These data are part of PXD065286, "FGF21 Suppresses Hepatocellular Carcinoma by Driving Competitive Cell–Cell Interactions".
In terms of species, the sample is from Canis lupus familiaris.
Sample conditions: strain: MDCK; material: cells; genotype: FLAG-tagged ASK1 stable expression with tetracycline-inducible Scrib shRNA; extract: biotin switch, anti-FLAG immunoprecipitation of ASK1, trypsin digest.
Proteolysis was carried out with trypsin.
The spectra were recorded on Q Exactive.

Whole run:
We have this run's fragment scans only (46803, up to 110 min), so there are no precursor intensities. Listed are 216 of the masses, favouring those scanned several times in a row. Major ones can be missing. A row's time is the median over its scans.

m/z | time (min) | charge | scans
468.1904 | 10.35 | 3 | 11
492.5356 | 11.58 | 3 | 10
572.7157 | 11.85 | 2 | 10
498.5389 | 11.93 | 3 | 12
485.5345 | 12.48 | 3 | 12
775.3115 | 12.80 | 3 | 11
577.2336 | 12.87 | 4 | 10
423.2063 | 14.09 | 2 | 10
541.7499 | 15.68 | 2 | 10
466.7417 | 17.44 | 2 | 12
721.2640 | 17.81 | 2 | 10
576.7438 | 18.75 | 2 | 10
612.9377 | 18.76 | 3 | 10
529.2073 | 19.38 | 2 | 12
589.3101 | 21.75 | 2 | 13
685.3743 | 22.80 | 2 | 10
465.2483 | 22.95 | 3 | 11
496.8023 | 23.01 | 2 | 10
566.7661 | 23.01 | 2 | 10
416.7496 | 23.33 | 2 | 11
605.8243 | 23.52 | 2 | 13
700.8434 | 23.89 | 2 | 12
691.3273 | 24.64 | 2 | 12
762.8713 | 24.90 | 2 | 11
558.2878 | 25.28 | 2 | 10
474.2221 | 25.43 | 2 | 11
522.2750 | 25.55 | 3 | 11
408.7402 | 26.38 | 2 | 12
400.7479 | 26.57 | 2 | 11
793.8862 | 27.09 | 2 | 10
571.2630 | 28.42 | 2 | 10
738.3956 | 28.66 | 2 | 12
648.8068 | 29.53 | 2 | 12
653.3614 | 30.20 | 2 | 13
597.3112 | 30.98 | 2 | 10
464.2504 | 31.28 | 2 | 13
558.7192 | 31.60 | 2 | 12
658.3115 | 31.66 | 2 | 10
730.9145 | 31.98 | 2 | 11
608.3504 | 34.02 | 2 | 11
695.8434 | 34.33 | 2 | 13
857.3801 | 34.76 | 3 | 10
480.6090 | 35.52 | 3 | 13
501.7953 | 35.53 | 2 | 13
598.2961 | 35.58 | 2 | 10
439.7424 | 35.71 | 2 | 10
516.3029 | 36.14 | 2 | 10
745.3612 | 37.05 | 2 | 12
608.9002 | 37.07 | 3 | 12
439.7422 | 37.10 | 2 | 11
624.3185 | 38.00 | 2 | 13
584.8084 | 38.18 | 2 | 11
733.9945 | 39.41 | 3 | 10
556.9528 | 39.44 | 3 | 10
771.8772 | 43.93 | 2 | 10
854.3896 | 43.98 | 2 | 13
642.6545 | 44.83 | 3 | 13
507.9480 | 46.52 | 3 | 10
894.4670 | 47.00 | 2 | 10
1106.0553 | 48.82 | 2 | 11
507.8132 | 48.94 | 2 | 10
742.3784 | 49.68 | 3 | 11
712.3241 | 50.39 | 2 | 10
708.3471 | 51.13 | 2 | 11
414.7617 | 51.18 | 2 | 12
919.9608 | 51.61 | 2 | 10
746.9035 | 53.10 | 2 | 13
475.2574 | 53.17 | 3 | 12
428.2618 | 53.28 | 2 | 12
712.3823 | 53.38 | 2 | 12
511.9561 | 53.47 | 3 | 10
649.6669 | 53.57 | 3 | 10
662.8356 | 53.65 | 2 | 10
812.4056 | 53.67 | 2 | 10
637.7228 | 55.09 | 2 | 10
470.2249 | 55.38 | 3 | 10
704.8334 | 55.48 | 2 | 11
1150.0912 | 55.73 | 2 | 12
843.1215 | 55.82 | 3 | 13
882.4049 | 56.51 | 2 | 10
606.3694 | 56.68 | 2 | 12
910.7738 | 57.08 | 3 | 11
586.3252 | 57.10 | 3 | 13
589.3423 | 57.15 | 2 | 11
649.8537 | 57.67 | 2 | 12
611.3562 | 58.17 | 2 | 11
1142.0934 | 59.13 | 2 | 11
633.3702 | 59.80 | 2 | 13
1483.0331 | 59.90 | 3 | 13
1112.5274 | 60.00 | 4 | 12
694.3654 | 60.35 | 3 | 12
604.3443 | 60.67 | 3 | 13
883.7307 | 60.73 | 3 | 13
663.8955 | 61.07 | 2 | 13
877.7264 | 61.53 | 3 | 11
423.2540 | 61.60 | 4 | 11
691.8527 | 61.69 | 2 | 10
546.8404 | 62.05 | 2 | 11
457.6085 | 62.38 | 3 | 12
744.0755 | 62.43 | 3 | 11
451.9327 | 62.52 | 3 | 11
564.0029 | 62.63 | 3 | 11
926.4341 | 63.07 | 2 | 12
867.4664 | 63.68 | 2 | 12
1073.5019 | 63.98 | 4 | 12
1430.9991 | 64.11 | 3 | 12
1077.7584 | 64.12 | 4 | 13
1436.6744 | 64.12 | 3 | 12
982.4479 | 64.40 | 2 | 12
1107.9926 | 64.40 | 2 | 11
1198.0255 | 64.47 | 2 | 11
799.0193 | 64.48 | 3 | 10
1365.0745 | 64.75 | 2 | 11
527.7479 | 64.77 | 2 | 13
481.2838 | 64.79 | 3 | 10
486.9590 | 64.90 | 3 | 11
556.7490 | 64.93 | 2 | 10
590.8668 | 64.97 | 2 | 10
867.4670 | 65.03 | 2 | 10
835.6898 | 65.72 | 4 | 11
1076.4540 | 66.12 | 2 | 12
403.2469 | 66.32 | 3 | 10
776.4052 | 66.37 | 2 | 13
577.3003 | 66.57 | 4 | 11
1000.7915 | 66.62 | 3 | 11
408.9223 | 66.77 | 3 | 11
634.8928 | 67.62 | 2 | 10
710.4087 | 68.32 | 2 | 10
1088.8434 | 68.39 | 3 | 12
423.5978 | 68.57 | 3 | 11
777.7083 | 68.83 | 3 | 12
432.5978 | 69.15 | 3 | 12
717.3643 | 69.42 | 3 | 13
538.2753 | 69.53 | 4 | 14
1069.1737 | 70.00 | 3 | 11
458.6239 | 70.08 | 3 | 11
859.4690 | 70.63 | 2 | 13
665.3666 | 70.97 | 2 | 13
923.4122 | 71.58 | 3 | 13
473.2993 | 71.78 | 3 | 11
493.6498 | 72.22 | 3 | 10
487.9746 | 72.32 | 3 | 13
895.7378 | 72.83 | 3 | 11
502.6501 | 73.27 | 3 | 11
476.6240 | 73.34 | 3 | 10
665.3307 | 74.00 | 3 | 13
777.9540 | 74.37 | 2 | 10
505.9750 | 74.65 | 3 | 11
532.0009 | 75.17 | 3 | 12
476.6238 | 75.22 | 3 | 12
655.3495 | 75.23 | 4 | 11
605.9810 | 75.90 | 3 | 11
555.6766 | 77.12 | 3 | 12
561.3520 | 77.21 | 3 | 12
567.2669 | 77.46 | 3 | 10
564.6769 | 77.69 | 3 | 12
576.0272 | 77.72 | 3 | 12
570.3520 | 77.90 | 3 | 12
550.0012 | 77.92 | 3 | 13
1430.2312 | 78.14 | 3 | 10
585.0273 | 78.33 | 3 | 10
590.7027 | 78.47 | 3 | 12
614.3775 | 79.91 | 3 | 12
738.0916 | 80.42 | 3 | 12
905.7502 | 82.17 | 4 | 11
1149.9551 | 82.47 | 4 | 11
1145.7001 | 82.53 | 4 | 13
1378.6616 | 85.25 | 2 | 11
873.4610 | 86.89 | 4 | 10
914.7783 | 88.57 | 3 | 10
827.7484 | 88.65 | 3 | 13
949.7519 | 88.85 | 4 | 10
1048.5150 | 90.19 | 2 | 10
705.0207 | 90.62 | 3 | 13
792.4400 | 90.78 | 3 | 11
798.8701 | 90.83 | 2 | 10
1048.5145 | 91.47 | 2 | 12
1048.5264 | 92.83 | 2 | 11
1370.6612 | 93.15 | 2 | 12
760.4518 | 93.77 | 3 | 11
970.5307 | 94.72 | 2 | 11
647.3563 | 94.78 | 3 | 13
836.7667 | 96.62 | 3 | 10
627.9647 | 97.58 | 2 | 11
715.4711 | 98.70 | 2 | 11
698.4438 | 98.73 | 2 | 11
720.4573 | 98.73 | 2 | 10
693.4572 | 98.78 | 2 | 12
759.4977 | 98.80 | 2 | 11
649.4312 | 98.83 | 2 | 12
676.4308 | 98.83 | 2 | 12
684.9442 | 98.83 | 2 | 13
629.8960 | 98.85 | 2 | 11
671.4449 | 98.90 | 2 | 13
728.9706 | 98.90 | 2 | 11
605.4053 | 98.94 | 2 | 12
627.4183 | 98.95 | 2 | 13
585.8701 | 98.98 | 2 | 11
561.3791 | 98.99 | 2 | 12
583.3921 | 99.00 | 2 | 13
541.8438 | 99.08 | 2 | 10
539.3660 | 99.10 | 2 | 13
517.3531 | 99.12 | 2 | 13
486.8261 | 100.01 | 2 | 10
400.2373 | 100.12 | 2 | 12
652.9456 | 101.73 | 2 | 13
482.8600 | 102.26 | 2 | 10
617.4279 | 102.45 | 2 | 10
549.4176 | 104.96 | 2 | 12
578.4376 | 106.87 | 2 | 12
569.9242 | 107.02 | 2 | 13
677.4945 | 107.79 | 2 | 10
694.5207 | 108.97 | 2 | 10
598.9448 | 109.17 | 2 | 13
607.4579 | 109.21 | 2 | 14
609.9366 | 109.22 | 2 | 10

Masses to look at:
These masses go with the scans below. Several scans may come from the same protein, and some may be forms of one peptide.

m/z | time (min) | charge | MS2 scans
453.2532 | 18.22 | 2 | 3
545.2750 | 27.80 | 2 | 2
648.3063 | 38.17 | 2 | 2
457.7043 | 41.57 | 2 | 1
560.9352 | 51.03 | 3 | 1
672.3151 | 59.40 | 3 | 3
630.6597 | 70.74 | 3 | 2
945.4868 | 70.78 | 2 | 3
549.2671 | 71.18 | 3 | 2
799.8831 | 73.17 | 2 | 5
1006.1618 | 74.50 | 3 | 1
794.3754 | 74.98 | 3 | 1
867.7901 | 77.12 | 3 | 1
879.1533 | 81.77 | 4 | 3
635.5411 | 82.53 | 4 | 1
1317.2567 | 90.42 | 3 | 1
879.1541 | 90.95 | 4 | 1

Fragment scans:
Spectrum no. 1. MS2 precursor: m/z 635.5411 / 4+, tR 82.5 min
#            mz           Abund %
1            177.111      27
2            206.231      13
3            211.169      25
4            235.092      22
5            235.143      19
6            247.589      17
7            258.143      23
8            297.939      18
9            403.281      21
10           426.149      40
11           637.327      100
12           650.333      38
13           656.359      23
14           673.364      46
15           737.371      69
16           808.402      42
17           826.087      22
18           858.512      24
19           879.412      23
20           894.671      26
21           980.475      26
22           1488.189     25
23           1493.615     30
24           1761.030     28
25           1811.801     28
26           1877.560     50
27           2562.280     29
Sequence: LC[+45.9877]YVALDFEQEMATAASSSSLEK
How sure: about even, 60%
Not ruled out: n/a
From: Actin, cytoplasmic 1 (ACTB, O18840), if the peptide is right
Matched peaks:
- 650.333: y6
- 737.371: y7 +S
- 808.402: y8 +A
- 980.475: y10 +TA
- 426.149: b3 +LC[+45.9877]Y
- 258.143: y2-H2O
- 235.092: a2

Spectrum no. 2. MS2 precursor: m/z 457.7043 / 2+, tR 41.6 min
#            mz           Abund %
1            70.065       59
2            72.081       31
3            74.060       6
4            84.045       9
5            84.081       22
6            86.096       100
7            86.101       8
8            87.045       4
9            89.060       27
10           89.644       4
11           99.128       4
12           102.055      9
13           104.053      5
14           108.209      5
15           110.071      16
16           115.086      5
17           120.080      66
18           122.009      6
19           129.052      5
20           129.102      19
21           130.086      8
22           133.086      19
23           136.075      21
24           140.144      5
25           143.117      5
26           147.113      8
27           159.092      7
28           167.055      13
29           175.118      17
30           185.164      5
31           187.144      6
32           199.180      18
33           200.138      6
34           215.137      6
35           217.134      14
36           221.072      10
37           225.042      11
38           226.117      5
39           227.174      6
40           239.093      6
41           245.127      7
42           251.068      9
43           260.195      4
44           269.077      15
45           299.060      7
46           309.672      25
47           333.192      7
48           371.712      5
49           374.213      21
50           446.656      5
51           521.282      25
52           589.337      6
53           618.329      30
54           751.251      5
Sequence: FC[+45.9877]PFAQR
How sure: about even, 60%
Not ruled out: n/a
From: Glutathione S-transferase omega (GSTO1, A0A8C0TUD8), if the peptide is right
Matched peaks:
- 175.118: y1 +R
- 374.213: y3 +AQ
- 521.282: y4 +F
- 618.329: y5 +P
- 309.672: y5++
- 269.077: a2
- 70.065: imm P
- 84.045: imm Q-NH3
- 120.080: imm F

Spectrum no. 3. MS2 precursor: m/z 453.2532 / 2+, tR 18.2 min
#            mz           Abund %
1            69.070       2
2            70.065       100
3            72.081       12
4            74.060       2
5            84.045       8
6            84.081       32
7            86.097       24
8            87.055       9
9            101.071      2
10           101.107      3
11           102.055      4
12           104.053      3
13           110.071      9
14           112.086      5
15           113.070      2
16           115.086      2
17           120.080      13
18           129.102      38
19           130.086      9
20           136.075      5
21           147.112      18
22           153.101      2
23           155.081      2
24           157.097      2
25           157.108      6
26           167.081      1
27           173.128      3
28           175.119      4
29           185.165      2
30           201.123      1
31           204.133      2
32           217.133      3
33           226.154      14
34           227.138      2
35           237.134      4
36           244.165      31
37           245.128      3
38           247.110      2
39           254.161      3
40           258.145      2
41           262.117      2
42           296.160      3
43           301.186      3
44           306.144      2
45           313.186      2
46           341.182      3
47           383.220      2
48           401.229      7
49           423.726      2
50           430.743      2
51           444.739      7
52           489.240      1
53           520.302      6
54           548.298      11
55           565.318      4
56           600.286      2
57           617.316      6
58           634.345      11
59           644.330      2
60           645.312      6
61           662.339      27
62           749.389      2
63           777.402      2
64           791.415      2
Sequence: RPFFNPK
How sure: almost certain, 99%
Not ruled out: n/a
From: Clusterin (CLU, P25473)
Matched peaks:
- 147.112: y1 +K
- 244.165: y2 +P
- 254.161: b2 +RP
- 401.229: b3 +F
- 548.298: b4 +F
- 662.339: b5 +N
- 129.102: y1-H2O
- 130.086: y1-NH3
- 226.154: y2-H2O
- 227.138: y2-NH3
- 341.182: y3-NH3
- 237.134: b2-NH3
- 383.220: b3-H2O
- 644.330: b5-H2O
- 645.312: b5-NH3
- 520.302: a4
- 634.345: a5
- 444.739: p-NH3++
- 217.133: int PF-CO
- 245.128: int PF
- 262.117: int FN
- 70.065: imm P
- 84.081: imm K-NH3
- 87.055: imm N
- 101.107: imm K
- 112.086: imm R-NH3
- 120.080: imm F

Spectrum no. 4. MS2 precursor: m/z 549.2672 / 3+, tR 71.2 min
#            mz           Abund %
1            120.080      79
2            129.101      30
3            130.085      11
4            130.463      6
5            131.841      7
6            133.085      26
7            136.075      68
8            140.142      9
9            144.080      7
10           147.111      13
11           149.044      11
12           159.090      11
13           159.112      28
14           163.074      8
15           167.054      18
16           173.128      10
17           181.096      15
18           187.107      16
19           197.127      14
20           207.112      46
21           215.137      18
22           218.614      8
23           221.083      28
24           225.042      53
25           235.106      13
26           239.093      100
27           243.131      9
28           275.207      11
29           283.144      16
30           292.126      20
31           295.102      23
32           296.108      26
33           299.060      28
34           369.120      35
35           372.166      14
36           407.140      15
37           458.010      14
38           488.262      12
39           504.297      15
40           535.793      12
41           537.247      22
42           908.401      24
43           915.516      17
Sequence: VSFYQLSHFLQC[+45.9877]K
How sure: highly likely, 90%
Not ruled out: n/a
From: Sarcoplasmic/endoplasmic reticulum calcium ATPase 2 (ATP2A2, O46674)
Matched peaks:
- 147.111: y1 +K
- 296.108: y2 +C[+45.9877]
- 537.247: y4 +LQ
- 908.401: y7 +SHF
- 187.107: b2 +VS
- 129.101: y1-H2O
- 130.085: y1-NH3
- 407.140: y3-NH3
- 159.112: a2
- 120.080: imm F
- 136.075: imm Y

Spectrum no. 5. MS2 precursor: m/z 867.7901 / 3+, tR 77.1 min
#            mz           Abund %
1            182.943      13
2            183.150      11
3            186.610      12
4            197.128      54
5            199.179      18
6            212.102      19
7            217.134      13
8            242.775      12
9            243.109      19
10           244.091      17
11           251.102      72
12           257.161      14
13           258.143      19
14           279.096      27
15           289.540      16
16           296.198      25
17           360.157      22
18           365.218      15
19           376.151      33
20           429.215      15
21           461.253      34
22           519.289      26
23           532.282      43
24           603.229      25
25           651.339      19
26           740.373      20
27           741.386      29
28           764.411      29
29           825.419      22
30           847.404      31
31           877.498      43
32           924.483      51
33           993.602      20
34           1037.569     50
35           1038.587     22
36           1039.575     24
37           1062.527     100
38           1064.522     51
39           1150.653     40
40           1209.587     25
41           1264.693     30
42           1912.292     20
Sequence: LSQERPNVLLNQFPC[+45.9877]ENLLTVK
How sure: highly likely, 90%
Not ruled out: n/a
From: Tubulin--tyrosine ligase-like protein 12 SET-like domain-containing protein (A0A8C0SI37)
Matched peaks:
- 1062.527: y9
- 1209.587: y10 +F
- 825.419: b7
- 924.483: b8 +V
- 1037.569: b9 +L
- 519.289: b9++
- 1150.653: b10 +L
- 1264.693: b11 +N

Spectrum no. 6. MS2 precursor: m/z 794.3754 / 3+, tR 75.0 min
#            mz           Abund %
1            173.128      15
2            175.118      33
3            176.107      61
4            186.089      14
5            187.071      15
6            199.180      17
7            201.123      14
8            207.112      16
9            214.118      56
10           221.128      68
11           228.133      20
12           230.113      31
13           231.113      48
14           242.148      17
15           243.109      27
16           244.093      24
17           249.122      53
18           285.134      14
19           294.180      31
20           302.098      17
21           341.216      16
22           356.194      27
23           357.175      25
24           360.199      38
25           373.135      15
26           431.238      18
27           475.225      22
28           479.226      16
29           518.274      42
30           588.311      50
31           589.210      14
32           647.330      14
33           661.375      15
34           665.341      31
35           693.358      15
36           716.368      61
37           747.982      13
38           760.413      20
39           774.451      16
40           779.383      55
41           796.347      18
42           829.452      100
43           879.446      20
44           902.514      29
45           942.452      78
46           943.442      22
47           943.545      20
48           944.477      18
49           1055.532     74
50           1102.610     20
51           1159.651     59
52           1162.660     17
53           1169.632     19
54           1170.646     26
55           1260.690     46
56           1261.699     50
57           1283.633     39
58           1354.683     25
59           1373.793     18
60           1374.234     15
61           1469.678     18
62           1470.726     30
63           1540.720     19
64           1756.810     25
Sequence: FTFTQSEADADILYNFSHFK
How sure: almost certain, 99%
Not ruled out: n/a
From: Tubulin--tyrosine ligase-like protein 12 SET-like domain-containing protein (A0A8C0SI37)
Matched peaks:
- 294.180: y2 +FK
- 431.238: y3 +H
- 518.274: y4 +S
- 665.341: y5 +F
- 779.383: y6 +N
- 942.452: y7 +Y
- 1055.532: y8 +L
- 1283.633: y10 +DI
- 1354.683: y11 +A
- 1469.678: y12 +D
- 1540.720: y13 +A
- 1756.810: y15 +SE
- 249.122: b2 +FT
- 647.330: y5-H2O
- 231.113: b2-H2O
- 479.226: b4-H2O
- 221.128: a2
- 302.098: int DAD
- 373.135: int ADAD

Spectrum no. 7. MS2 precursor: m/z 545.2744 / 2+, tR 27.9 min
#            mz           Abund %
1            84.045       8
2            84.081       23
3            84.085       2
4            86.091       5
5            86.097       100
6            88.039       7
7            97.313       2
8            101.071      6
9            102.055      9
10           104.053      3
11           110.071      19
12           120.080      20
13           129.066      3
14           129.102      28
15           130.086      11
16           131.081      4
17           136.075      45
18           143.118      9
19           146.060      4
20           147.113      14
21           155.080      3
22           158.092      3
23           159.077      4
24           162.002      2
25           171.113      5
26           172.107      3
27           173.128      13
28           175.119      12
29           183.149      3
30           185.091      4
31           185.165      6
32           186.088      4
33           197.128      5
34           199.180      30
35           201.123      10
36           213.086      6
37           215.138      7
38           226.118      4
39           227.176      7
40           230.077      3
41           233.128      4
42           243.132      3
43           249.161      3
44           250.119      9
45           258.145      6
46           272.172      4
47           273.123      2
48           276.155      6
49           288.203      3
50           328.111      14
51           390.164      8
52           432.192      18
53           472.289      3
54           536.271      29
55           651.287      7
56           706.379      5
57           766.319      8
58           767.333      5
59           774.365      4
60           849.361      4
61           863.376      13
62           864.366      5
Sequence: LLPDDPYEK
How sure: almost certain, 99%
Not ruled out: n/a
From: Glutathione S-transferase omega (GSTO1, A0A8C0TUD8)
Matched peaks:
- 147.113: y1 +K
- 276.155: y2 +E
- 536.271: y4 +PY
- 766.319: y6 +DD
- 863.376: y7 +P
- 432.192: y7++
- 227.176: b2 +LL
- 129.102: y1-H2O
- 130.086: y1-NH3
- 258.145: y2-H2O
- 199.180: a2
- 185.091: int PD-CO
- 213.086: int PD
- 328.111: int PDD
- 390.164: int PYE
- 84.045: imm E-H2O
- 84.081: imm K-NH3
- 86.097: imm L/I
- 88.039: imm D
- 102.055: imm E
- 136.075: imm Y

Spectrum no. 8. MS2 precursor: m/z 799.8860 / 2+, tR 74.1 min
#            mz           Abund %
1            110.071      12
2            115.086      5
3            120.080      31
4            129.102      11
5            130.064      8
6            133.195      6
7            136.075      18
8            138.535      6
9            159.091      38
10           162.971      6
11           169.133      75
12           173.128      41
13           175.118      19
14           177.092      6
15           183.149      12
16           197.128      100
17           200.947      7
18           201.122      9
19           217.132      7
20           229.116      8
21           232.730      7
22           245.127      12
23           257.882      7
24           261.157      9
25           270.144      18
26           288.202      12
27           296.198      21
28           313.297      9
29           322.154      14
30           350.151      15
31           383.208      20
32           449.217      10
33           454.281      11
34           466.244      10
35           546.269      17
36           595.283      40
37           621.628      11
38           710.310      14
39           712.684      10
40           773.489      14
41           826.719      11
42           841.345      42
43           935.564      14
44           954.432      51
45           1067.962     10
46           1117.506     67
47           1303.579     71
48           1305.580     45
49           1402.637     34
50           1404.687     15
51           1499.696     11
Sequence: VPVWYIMDEFGSR
How sure: almost certain, 99%
Not ruled out: n/a
From: Tubulin--tyrosine ligase-like protein 12 SET-like domain-containing protein (A0A8C0SI37)
Matched peaks:
- 175.118: y1 +R
- 466.244: y4 +FGS
- 595.283: y5 +E
- 710.310: y6 +D
- 841.345: y7 +M
- 954.432: y8 +I
- 1117.506: y9 +Y
- 1303.579: y10 +W
- 1402.637: y11 +V
- 1499.696: y12 +P
- 197.128: b2 +VP
- 296.198: b3 +V
- 245.127: y2-NH3
- 449.217: y4-NH3
- 169.133: a2
- 322.154: int WY-CO
- 350.151: int WY
- 383.208: int PVW
- 546.269: int PVWY
- 120.080: imm F
- 136.075: imm Y
- 159.091: imm W

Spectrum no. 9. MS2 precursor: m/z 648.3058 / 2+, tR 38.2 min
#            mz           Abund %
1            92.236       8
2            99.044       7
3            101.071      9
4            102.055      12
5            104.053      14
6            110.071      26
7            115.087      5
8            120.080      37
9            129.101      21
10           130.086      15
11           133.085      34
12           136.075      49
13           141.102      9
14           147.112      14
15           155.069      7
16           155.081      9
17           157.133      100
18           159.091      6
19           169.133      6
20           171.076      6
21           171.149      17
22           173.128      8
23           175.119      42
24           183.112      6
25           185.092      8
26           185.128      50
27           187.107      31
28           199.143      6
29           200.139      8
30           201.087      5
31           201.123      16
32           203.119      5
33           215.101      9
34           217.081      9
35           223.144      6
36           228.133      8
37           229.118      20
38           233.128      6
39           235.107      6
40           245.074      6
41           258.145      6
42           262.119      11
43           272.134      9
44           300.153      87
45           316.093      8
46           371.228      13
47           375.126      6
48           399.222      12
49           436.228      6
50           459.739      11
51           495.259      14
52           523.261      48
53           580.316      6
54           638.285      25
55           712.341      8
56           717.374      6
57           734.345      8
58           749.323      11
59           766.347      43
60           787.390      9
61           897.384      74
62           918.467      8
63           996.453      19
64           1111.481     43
Sequence: ALDVMQDSFNR
How sure: almost certain, 99%
Not ruled out: n/a
From: Clusterin (CLU, P25473)
Matched peaks:
- 175.119: y1 +R
- 436.228: y3 +FN
- 523.261: y4 +S
- 638.285: y5 +D
- 766.347: y6 +Q
- 897.384: y7 +M
- 996.453: y8 +V
- 1111.481: y9 +D
- 185.128: b2 +AL
- 300.153: b3 +D
- 399.222: b4 +V
- 272.134: y2-NH3
- 749.323: y6-NH3
- 157.133: a2
- 371.228: a4
- 187.107: int DV-CO
- 201.123: int LD-CO
- 215.101: int DV
- 229.118: int LD
- 235.107: int SF
- 262.119: int FN
- 101.071: imm Q
- 104.053: imm M
- 120.080: imm F

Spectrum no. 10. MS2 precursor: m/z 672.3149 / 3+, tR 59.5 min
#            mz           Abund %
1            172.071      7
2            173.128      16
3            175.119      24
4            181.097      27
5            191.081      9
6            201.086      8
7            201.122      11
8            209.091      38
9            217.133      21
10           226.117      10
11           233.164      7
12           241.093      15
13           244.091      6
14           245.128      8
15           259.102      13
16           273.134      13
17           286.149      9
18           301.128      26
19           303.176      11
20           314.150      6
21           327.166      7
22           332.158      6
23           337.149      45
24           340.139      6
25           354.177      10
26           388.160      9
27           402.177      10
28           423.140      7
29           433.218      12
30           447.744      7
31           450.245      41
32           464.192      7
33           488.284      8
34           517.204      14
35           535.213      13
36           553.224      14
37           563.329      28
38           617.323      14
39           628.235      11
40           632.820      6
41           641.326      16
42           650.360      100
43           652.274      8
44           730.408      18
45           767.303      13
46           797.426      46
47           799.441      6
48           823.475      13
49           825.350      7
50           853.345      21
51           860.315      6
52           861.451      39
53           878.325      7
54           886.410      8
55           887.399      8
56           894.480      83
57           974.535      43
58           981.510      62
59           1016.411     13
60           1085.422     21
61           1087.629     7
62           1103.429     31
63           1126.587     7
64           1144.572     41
Sequence: EPQDTYHYSPFSLFQR
How sure: almost certain, 99%
Not ruled out: n/a
From: Clusterin (CLU, P25473)
Matched peaks:
- 175.119: y1 +R
- 303.176: y2 +Q
- 450.245: y3 +F
- 563.329: y4 +L
- 650.360: y5 +S
- 797.426: y6 +F
- 894.480: y7 +P
- 447.744: y7++
- 981.510: y8 +S
- 1144.572: y9 +Y
- 641.326: y10++ +H
- 286.149: y2-NH3
- 433.218: y3-NH3
- 886.410: y14-NH3++
- 209.091: b2-H2O
- 337.149: b3-H2O
- 553.224: b5-H2O
- 853.345: b7-H2O
- 1016.411: b8-H2O
- 327.166: a3
- 173.128: int SL-CO
- 201.122: int SL
- 217.133: int PF-CO
- 226.117: int PQ
- 244.091: int QD
- 245.128: int PF
- 273.134: int YH-CO
- 301.128: int YH
- 314.150: int SPF-H2O
- 332.158: int SPF
- 388.160: int HYS
- 402.177: int TYH
- 464.192: int YHY
- 517.204: int DTYH

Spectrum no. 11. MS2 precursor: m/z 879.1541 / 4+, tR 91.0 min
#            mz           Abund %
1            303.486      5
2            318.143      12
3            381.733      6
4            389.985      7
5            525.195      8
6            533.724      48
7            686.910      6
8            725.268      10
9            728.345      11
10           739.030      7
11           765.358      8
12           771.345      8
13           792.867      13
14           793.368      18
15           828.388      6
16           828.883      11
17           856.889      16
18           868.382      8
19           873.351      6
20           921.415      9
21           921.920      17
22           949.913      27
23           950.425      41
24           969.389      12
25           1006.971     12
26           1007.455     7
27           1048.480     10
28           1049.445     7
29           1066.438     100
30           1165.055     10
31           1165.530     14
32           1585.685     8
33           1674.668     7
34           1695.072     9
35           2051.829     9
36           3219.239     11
Sequence: unidentified

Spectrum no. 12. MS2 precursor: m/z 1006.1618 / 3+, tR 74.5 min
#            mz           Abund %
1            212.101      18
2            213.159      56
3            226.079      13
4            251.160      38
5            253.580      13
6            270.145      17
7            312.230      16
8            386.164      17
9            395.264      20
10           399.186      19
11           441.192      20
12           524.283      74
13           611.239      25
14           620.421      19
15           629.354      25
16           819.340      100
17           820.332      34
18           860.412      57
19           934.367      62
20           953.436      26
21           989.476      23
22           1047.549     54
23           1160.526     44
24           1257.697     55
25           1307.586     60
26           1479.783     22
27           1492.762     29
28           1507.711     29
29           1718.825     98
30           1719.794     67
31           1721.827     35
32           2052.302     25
Sequence: VIVTSENGLQAADPNSIFLIDHAWTC[+45.9877]R
How sure: highly likely, 90%
Not ruled out: n/a
From: Tubulin--tyrosine ligase-like protein 12 SET-like domain-containing protein (A0A8C0SI37)
Matched peaks:
- 611.239: y4
- 819.340: y6 +HA
- 934.367: y7 +D
- 1160.526: y9 +LI
- 1307.586: y10 +F
- 1507.711: y12 +SI
- 1718.825: y14 +PN
- 213.159: b2 +VI
- 312.230: b3 +V
- 629.354: b6 +TSE
- 395.264: b4-H2O
- 212.101: int PN
- 386.164: int QAAD

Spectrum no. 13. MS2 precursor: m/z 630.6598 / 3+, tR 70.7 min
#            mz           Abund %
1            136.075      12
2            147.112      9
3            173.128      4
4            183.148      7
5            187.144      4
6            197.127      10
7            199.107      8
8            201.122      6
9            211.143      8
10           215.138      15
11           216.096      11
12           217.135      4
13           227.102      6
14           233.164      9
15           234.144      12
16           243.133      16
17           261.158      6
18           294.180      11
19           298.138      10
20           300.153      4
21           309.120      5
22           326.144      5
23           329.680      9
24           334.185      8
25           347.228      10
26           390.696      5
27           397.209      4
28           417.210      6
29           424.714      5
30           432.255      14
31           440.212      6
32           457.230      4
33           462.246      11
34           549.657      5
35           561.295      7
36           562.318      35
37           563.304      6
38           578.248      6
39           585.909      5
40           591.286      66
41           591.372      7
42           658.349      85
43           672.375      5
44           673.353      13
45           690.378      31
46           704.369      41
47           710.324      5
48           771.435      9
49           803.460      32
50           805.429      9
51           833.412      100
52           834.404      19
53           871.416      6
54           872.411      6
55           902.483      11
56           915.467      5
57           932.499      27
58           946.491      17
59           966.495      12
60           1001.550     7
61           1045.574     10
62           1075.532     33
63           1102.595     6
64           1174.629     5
Sequence: LFDSDPITVMIPEAVSR
How sure: almost certain, 99%
Not ruled out: n/a
From: Clusterin (CLU, P25473)
Matched peaks:
- 432.255: y4
- 561.295: y5 +E
- 658.349: y6 +P
- 329.680: y6++
- 771.435: y7 +I
- 902.483: y8 +M
- 1001.550: y9 +V
- 1102.595: y10 +T
- 261.158: b2 +LF
- 578.248: b5 +DSD
- 871.416: b8-H2O
- 233.164: a2

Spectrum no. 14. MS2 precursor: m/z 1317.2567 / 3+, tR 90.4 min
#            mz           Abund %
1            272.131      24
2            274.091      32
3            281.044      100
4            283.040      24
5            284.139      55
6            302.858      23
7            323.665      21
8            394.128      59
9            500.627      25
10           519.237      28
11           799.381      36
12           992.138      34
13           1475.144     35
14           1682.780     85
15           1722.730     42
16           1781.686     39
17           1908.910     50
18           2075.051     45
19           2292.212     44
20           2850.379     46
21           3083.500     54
Sequence: C[+45.9877]MLLPWVPADMLDFSSSTPEPPDEHYQAILEENK as its M+1 isotope
How sure: about even, 55%
Not ruled out: GGNFGGRSSGPYGGGGQYFAKPRNQGGYGGSSSSSSYGSGR, less likely, 15%
From: Tubulin--tyrosine ligase-like protein 12 SET-like domain-containing protein (A0A8C0SI37), if the peptide is right
Matched peaks, taking the likeliest candidate:
- 519.237: y4
- 1682.780: y14
- 1908.910: y16 +PE
- 281.044: b2 +C[+45.9877]M
- 394.128: b3 +L

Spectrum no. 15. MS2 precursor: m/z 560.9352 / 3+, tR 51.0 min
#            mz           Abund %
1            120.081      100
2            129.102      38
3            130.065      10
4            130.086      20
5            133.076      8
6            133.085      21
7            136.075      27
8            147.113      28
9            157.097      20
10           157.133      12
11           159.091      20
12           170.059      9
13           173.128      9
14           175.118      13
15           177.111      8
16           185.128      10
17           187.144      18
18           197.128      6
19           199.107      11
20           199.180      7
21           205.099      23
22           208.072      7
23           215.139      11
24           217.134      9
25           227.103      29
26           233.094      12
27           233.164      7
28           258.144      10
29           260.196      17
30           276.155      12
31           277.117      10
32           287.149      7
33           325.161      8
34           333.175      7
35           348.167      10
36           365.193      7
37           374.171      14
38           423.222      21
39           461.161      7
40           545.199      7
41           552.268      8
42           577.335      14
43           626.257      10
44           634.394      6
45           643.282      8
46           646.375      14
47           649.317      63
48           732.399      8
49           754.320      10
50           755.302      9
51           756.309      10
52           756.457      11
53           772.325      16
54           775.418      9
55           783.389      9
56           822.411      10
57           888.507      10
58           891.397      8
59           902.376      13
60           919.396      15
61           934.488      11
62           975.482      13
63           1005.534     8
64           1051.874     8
Sequence: QVHYDEFIPEFEK
How sure: almost certain, 99%
Not ruled out: n/a
From: Tubulin--tyrosine ligase-like protein 12 SET-like domain-containing protein (A0A8C0SI37)
Matched peaks:
- 147.113: y1 +K
- 276.155: y2 +E
- 423.222: y3 +F
- 552.268: y4 +E
- 649.317: y5 +P
- 325.161: y5++
- 365.193: b3 +QVH
- 643.282: b5 +YD
- 772.325: b6 +E
- 919.396: b7 +F
- 129.102: y1-H2O
- 130.086: y1-NH3
- 258.144: y2-H2O
- 348.167: b3-NH3
- 626.257: b5-NH3
- 754.320: b6-H2O
- 755.302: b6-NH3
- 891.397: a7
- 199.107: int PE-CO
- 227.103: int PE
- 277.117: int EF
- 374.171: int PEF
- 545.199: int HYDE
- 120.081: imm F
- 136.075: imm Y

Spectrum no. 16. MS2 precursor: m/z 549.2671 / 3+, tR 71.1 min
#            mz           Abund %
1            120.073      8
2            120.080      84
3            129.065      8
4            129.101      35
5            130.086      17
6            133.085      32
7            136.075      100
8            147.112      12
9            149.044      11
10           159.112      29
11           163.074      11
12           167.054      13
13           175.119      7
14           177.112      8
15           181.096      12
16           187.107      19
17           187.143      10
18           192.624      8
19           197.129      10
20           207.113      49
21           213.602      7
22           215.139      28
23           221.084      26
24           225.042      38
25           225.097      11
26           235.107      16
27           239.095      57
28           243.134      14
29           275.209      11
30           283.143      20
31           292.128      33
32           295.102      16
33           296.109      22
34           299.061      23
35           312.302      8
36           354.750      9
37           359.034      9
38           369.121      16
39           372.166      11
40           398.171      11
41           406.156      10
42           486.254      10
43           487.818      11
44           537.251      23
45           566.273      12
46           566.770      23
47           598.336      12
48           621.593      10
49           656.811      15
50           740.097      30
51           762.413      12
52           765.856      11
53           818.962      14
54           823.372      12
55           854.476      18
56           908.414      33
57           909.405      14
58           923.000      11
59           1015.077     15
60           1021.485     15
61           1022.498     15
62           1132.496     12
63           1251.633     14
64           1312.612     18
Same precursor as scan 4 and at about the same time. Recurring here: scan 4's b2, y1, y2, y4 and y7.
Sequence: VSFYQLSHFLQC[+45.9877]K
How sure: highly likely, 90%
Not ruled out: n/a
From: Sarcoplasmic/endoplasmic reticulum calcium ATPase 2 (ATP2A2, O46674)
Matched peaks:
- 147.112: y1 +K
- 296.109: y2 +C[+45.9877]
- 537.251: y4 +LQ
- 908.414: y7 +SHF
- 1021.485: y8 +L
- 1312.612: y10 +YQ
- 656.811: y10++
- 187.107: b2 +VS
- 129.101: y1-H2O
- 130.086: y1-NH3
- 406.156: y3-H2O
- 566.273: y9-H2O++
- 566.770: y9-NH3++
- 159.112: a2
- 372.166: int SHF
- 398.171: int SFY
- 120.080: imm F
- 136.075: imm Y

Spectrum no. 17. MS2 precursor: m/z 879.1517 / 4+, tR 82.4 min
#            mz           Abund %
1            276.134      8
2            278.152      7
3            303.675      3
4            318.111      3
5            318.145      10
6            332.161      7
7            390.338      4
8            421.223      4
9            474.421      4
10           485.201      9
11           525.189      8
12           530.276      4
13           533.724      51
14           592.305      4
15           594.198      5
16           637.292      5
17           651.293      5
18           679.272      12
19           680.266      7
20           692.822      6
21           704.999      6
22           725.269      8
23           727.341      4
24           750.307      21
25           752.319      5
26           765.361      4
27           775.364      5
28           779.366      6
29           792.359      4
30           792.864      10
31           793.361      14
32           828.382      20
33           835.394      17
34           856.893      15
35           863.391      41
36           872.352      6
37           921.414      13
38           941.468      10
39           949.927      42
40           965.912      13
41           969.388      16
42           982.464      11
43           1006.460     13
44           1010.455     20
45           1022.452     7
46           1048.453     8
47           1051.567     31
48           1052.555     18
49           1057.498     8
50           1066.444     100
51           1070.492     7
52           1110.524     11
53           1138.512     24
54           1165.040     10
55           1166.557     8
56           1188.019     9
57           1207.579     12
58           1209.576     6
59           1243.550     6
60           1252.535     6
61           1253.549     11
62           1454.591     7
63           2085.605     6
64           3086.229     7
Sequence: FRC[+45.9877]PEALFQPSFLGMESC[+45.9877]GIHETTFNSIMK as its M+1 isotope
How sure: highly likely, 90%
Not ruled out: n/a
From: Actin, cytoplasmic 1 (ACTB, O18840)
Matched peaks:
- 278.152: y2 +MK
- 592.305: y5 +NSI
- 941.468: y8 +TTF
- 1207.579: y10 +HE
- 965.912: y17++
- 1022.452: y18++ +L
- 1188.019: y21++ +PSF
- 792.359: y21+++
- 679.272: b5
- 750.307: b6 +A
- 863.391: b7 +L
- 1010.455: b8 +F
- 1138.512: b9 +Q
- 1243.550: y22-NH3++
- 835.394: a7
- 982.464: a8
- 1110.524: a9
- 318.111: int GME
- 332.161: int PSF

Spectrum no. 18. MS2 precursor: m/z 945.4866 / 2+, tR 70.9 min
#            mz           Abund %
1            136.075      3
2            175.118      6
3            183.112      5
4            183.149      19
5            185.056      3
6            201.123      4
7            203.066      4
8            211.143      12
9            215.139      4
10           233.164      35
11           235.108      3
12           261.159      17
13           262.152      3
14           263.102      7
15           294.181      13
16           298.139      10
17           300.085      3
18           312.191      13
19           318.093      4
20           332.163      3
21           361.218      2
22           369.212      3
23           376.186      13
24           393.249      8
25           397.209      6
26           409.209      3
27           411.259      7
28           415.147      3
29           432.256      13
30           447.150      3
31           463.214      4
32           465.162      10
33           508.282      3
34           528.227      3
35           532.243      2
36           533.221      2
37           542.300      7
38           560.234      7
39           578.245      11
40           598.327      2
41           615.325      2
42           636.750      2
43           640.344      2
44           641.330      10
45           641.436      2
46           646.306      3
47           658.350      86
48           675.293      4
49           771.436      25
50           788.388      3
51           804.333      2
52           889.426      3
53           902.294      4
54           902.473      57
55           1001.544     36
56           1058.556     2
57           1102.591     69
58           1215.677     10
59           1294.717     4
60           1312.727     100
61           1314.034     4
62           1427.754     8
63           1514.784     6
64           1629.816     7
The same neutral mass as scan 13, in a different charge state and at about the same time. The peaks in common include that scan's b2, b5, y4, y6, y7, y8, y9 and y10.
Sequence: LFDSDPITVMIPEAVSR
How sure: almost certain, 99%
Not ruled out: n/a
From: Clusterin (CLU, P25473)
Matched peaks:
- 175.118: y1 +R
- 262.152: y2 +S
- 361.218: y3 +V
- 432.256: y4 +A
- 658.350: y6 +PE
- 771.436: y7 +I
- 902.473: y8 +M
- 1001.544: y9 +V
- 1102.591: y10 +T
- 1215.677: y11 +I
- 1312.727: y12 +P
- 1427.754: y13 +D
- 1514.784: y14 +S
- 1629.816: y15 +D
- 261.159: b2 +LF
- 376.186: b3 +D
- 463.214: b4 +S
- 578.245: b5 +D
- 675.293: b6 +P
- 788.388: b7 +I
- 889.426: b8 +T
- 640.344: y6-H2O
- 641.330: y6-NH3
- 1294.717: y12-H2O
- 560.234: b5-H2O
- 233.164: a2
- 183.112: int TV-H2O
- 183.149: int PI-CO
- 185.056: int DS-H2O
- 201.123: int TV
- 203.066: int DS
- 211.143: int PI
- 215.139: int IT
- 235.108: int FD-CO
- 263.102: int FD
- 294.181: int PIT-H2O
- 298.139: int PEA
- 300.085: int DSD-H2O
- 312.191: int PIT
- 318.093: int DSD
- 332.163: int TVM
- 397.209: int PEAV
- 411.259: int PITV
- 415.147: int DSDP
- 465.162: int FDSD
- 542.300: int PITVM

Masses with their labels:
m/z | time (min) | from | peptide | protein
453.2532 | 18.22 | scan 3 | RPFFNPK | CLU
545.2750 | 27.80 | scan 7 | LLPDDPYEK | GSTO1
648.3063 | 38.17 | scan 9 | ALDVMQDSFNR | CLU
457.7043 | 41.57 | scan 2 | FC[+45.9877]PFAQR (uncertain) | GSTO1, if the peptide is right
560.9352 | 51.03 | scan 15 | QVHYDEFIPEFEK | Tubulin--tyrosine ligase-like protein 12 SET-like domain-containing protein (A0A8C0SI37)
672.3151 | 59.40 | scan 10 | EPQDTYHYSPFSLFQR | CLU
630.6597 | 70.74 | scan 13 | LFDSDPITVMIPEAVSR | CLU
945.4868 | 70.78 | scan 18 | LFDSDPITVMIPEAVSR | CLU
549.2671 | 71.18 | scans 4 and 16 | VSFYQLSHFLQC[+45.9877]K | ATP2A2
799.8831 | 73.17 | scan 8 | VPVWYIMDEFGSR | Tubulin--tyrosine ligase-like protein 12 SET-like domain-containing protein (A0A8C0SI37)
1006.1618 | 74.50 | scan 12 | VIVTSENGLQAADPNSIFLIDHAWTC[+45.9877]R | Tubulin--tyrosine ligase-like protein 12 SET-like domain-containing protein (A0A8C0SI37)
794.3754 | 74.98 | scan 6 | FTFTQSEADADILYNFSHFK | Tubulin--tyrosine ligase-like protein 12 SET-like domain-containing protein (A0A8C0SI37)
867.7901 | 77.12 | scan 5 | LSQERPNVLLNQFPC[+45.9877]ENLLTVK | Tubulin--tyrosine ligase-like protein 12 SET-like domain-containing protein (A0A8C0SI37)
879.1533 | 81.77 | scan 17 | FRC[+45.9877]PEALFQPSFLGMESC[+45.9877]GIHETTFNSIMK as its M+1 isotope | ACTB
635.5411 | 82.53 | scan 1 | LC[+45.9877]YVALDFEQEMATAASSSSLEK (uncertain) | ACTB, if the peptide is right
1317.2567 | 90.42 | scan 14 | C[+45.9877]MLLPWVPADMLDFSSSTPEPPDEHYQAILEENK as its M+1 isotope (uncertain) | Tubulin--tyrosine ligase-like protein 12 SET-like domain-containing protein (A0A8C0SI37), if the peptide is right
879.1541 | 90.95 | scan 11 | unknown | -

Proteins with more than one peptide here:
- Scans 3, 9, 10, 13 and 18: 4 peptides of Clusterin (CLU, P25473). These scans cover residues 172-182, 199-221 and 405-421 of its 445 residues.
- Scans 5, 6, 8, 12 and 15: 5 peptides of Tubulin--tyrosine ligase-like protein 12 SET-like domain-containing protein (A0A8C0SI37). These scans cover residues 282-308, 369-381, 504-523, 528-549 and 706-718 of its 825 residues. Scan 14 may belong here too.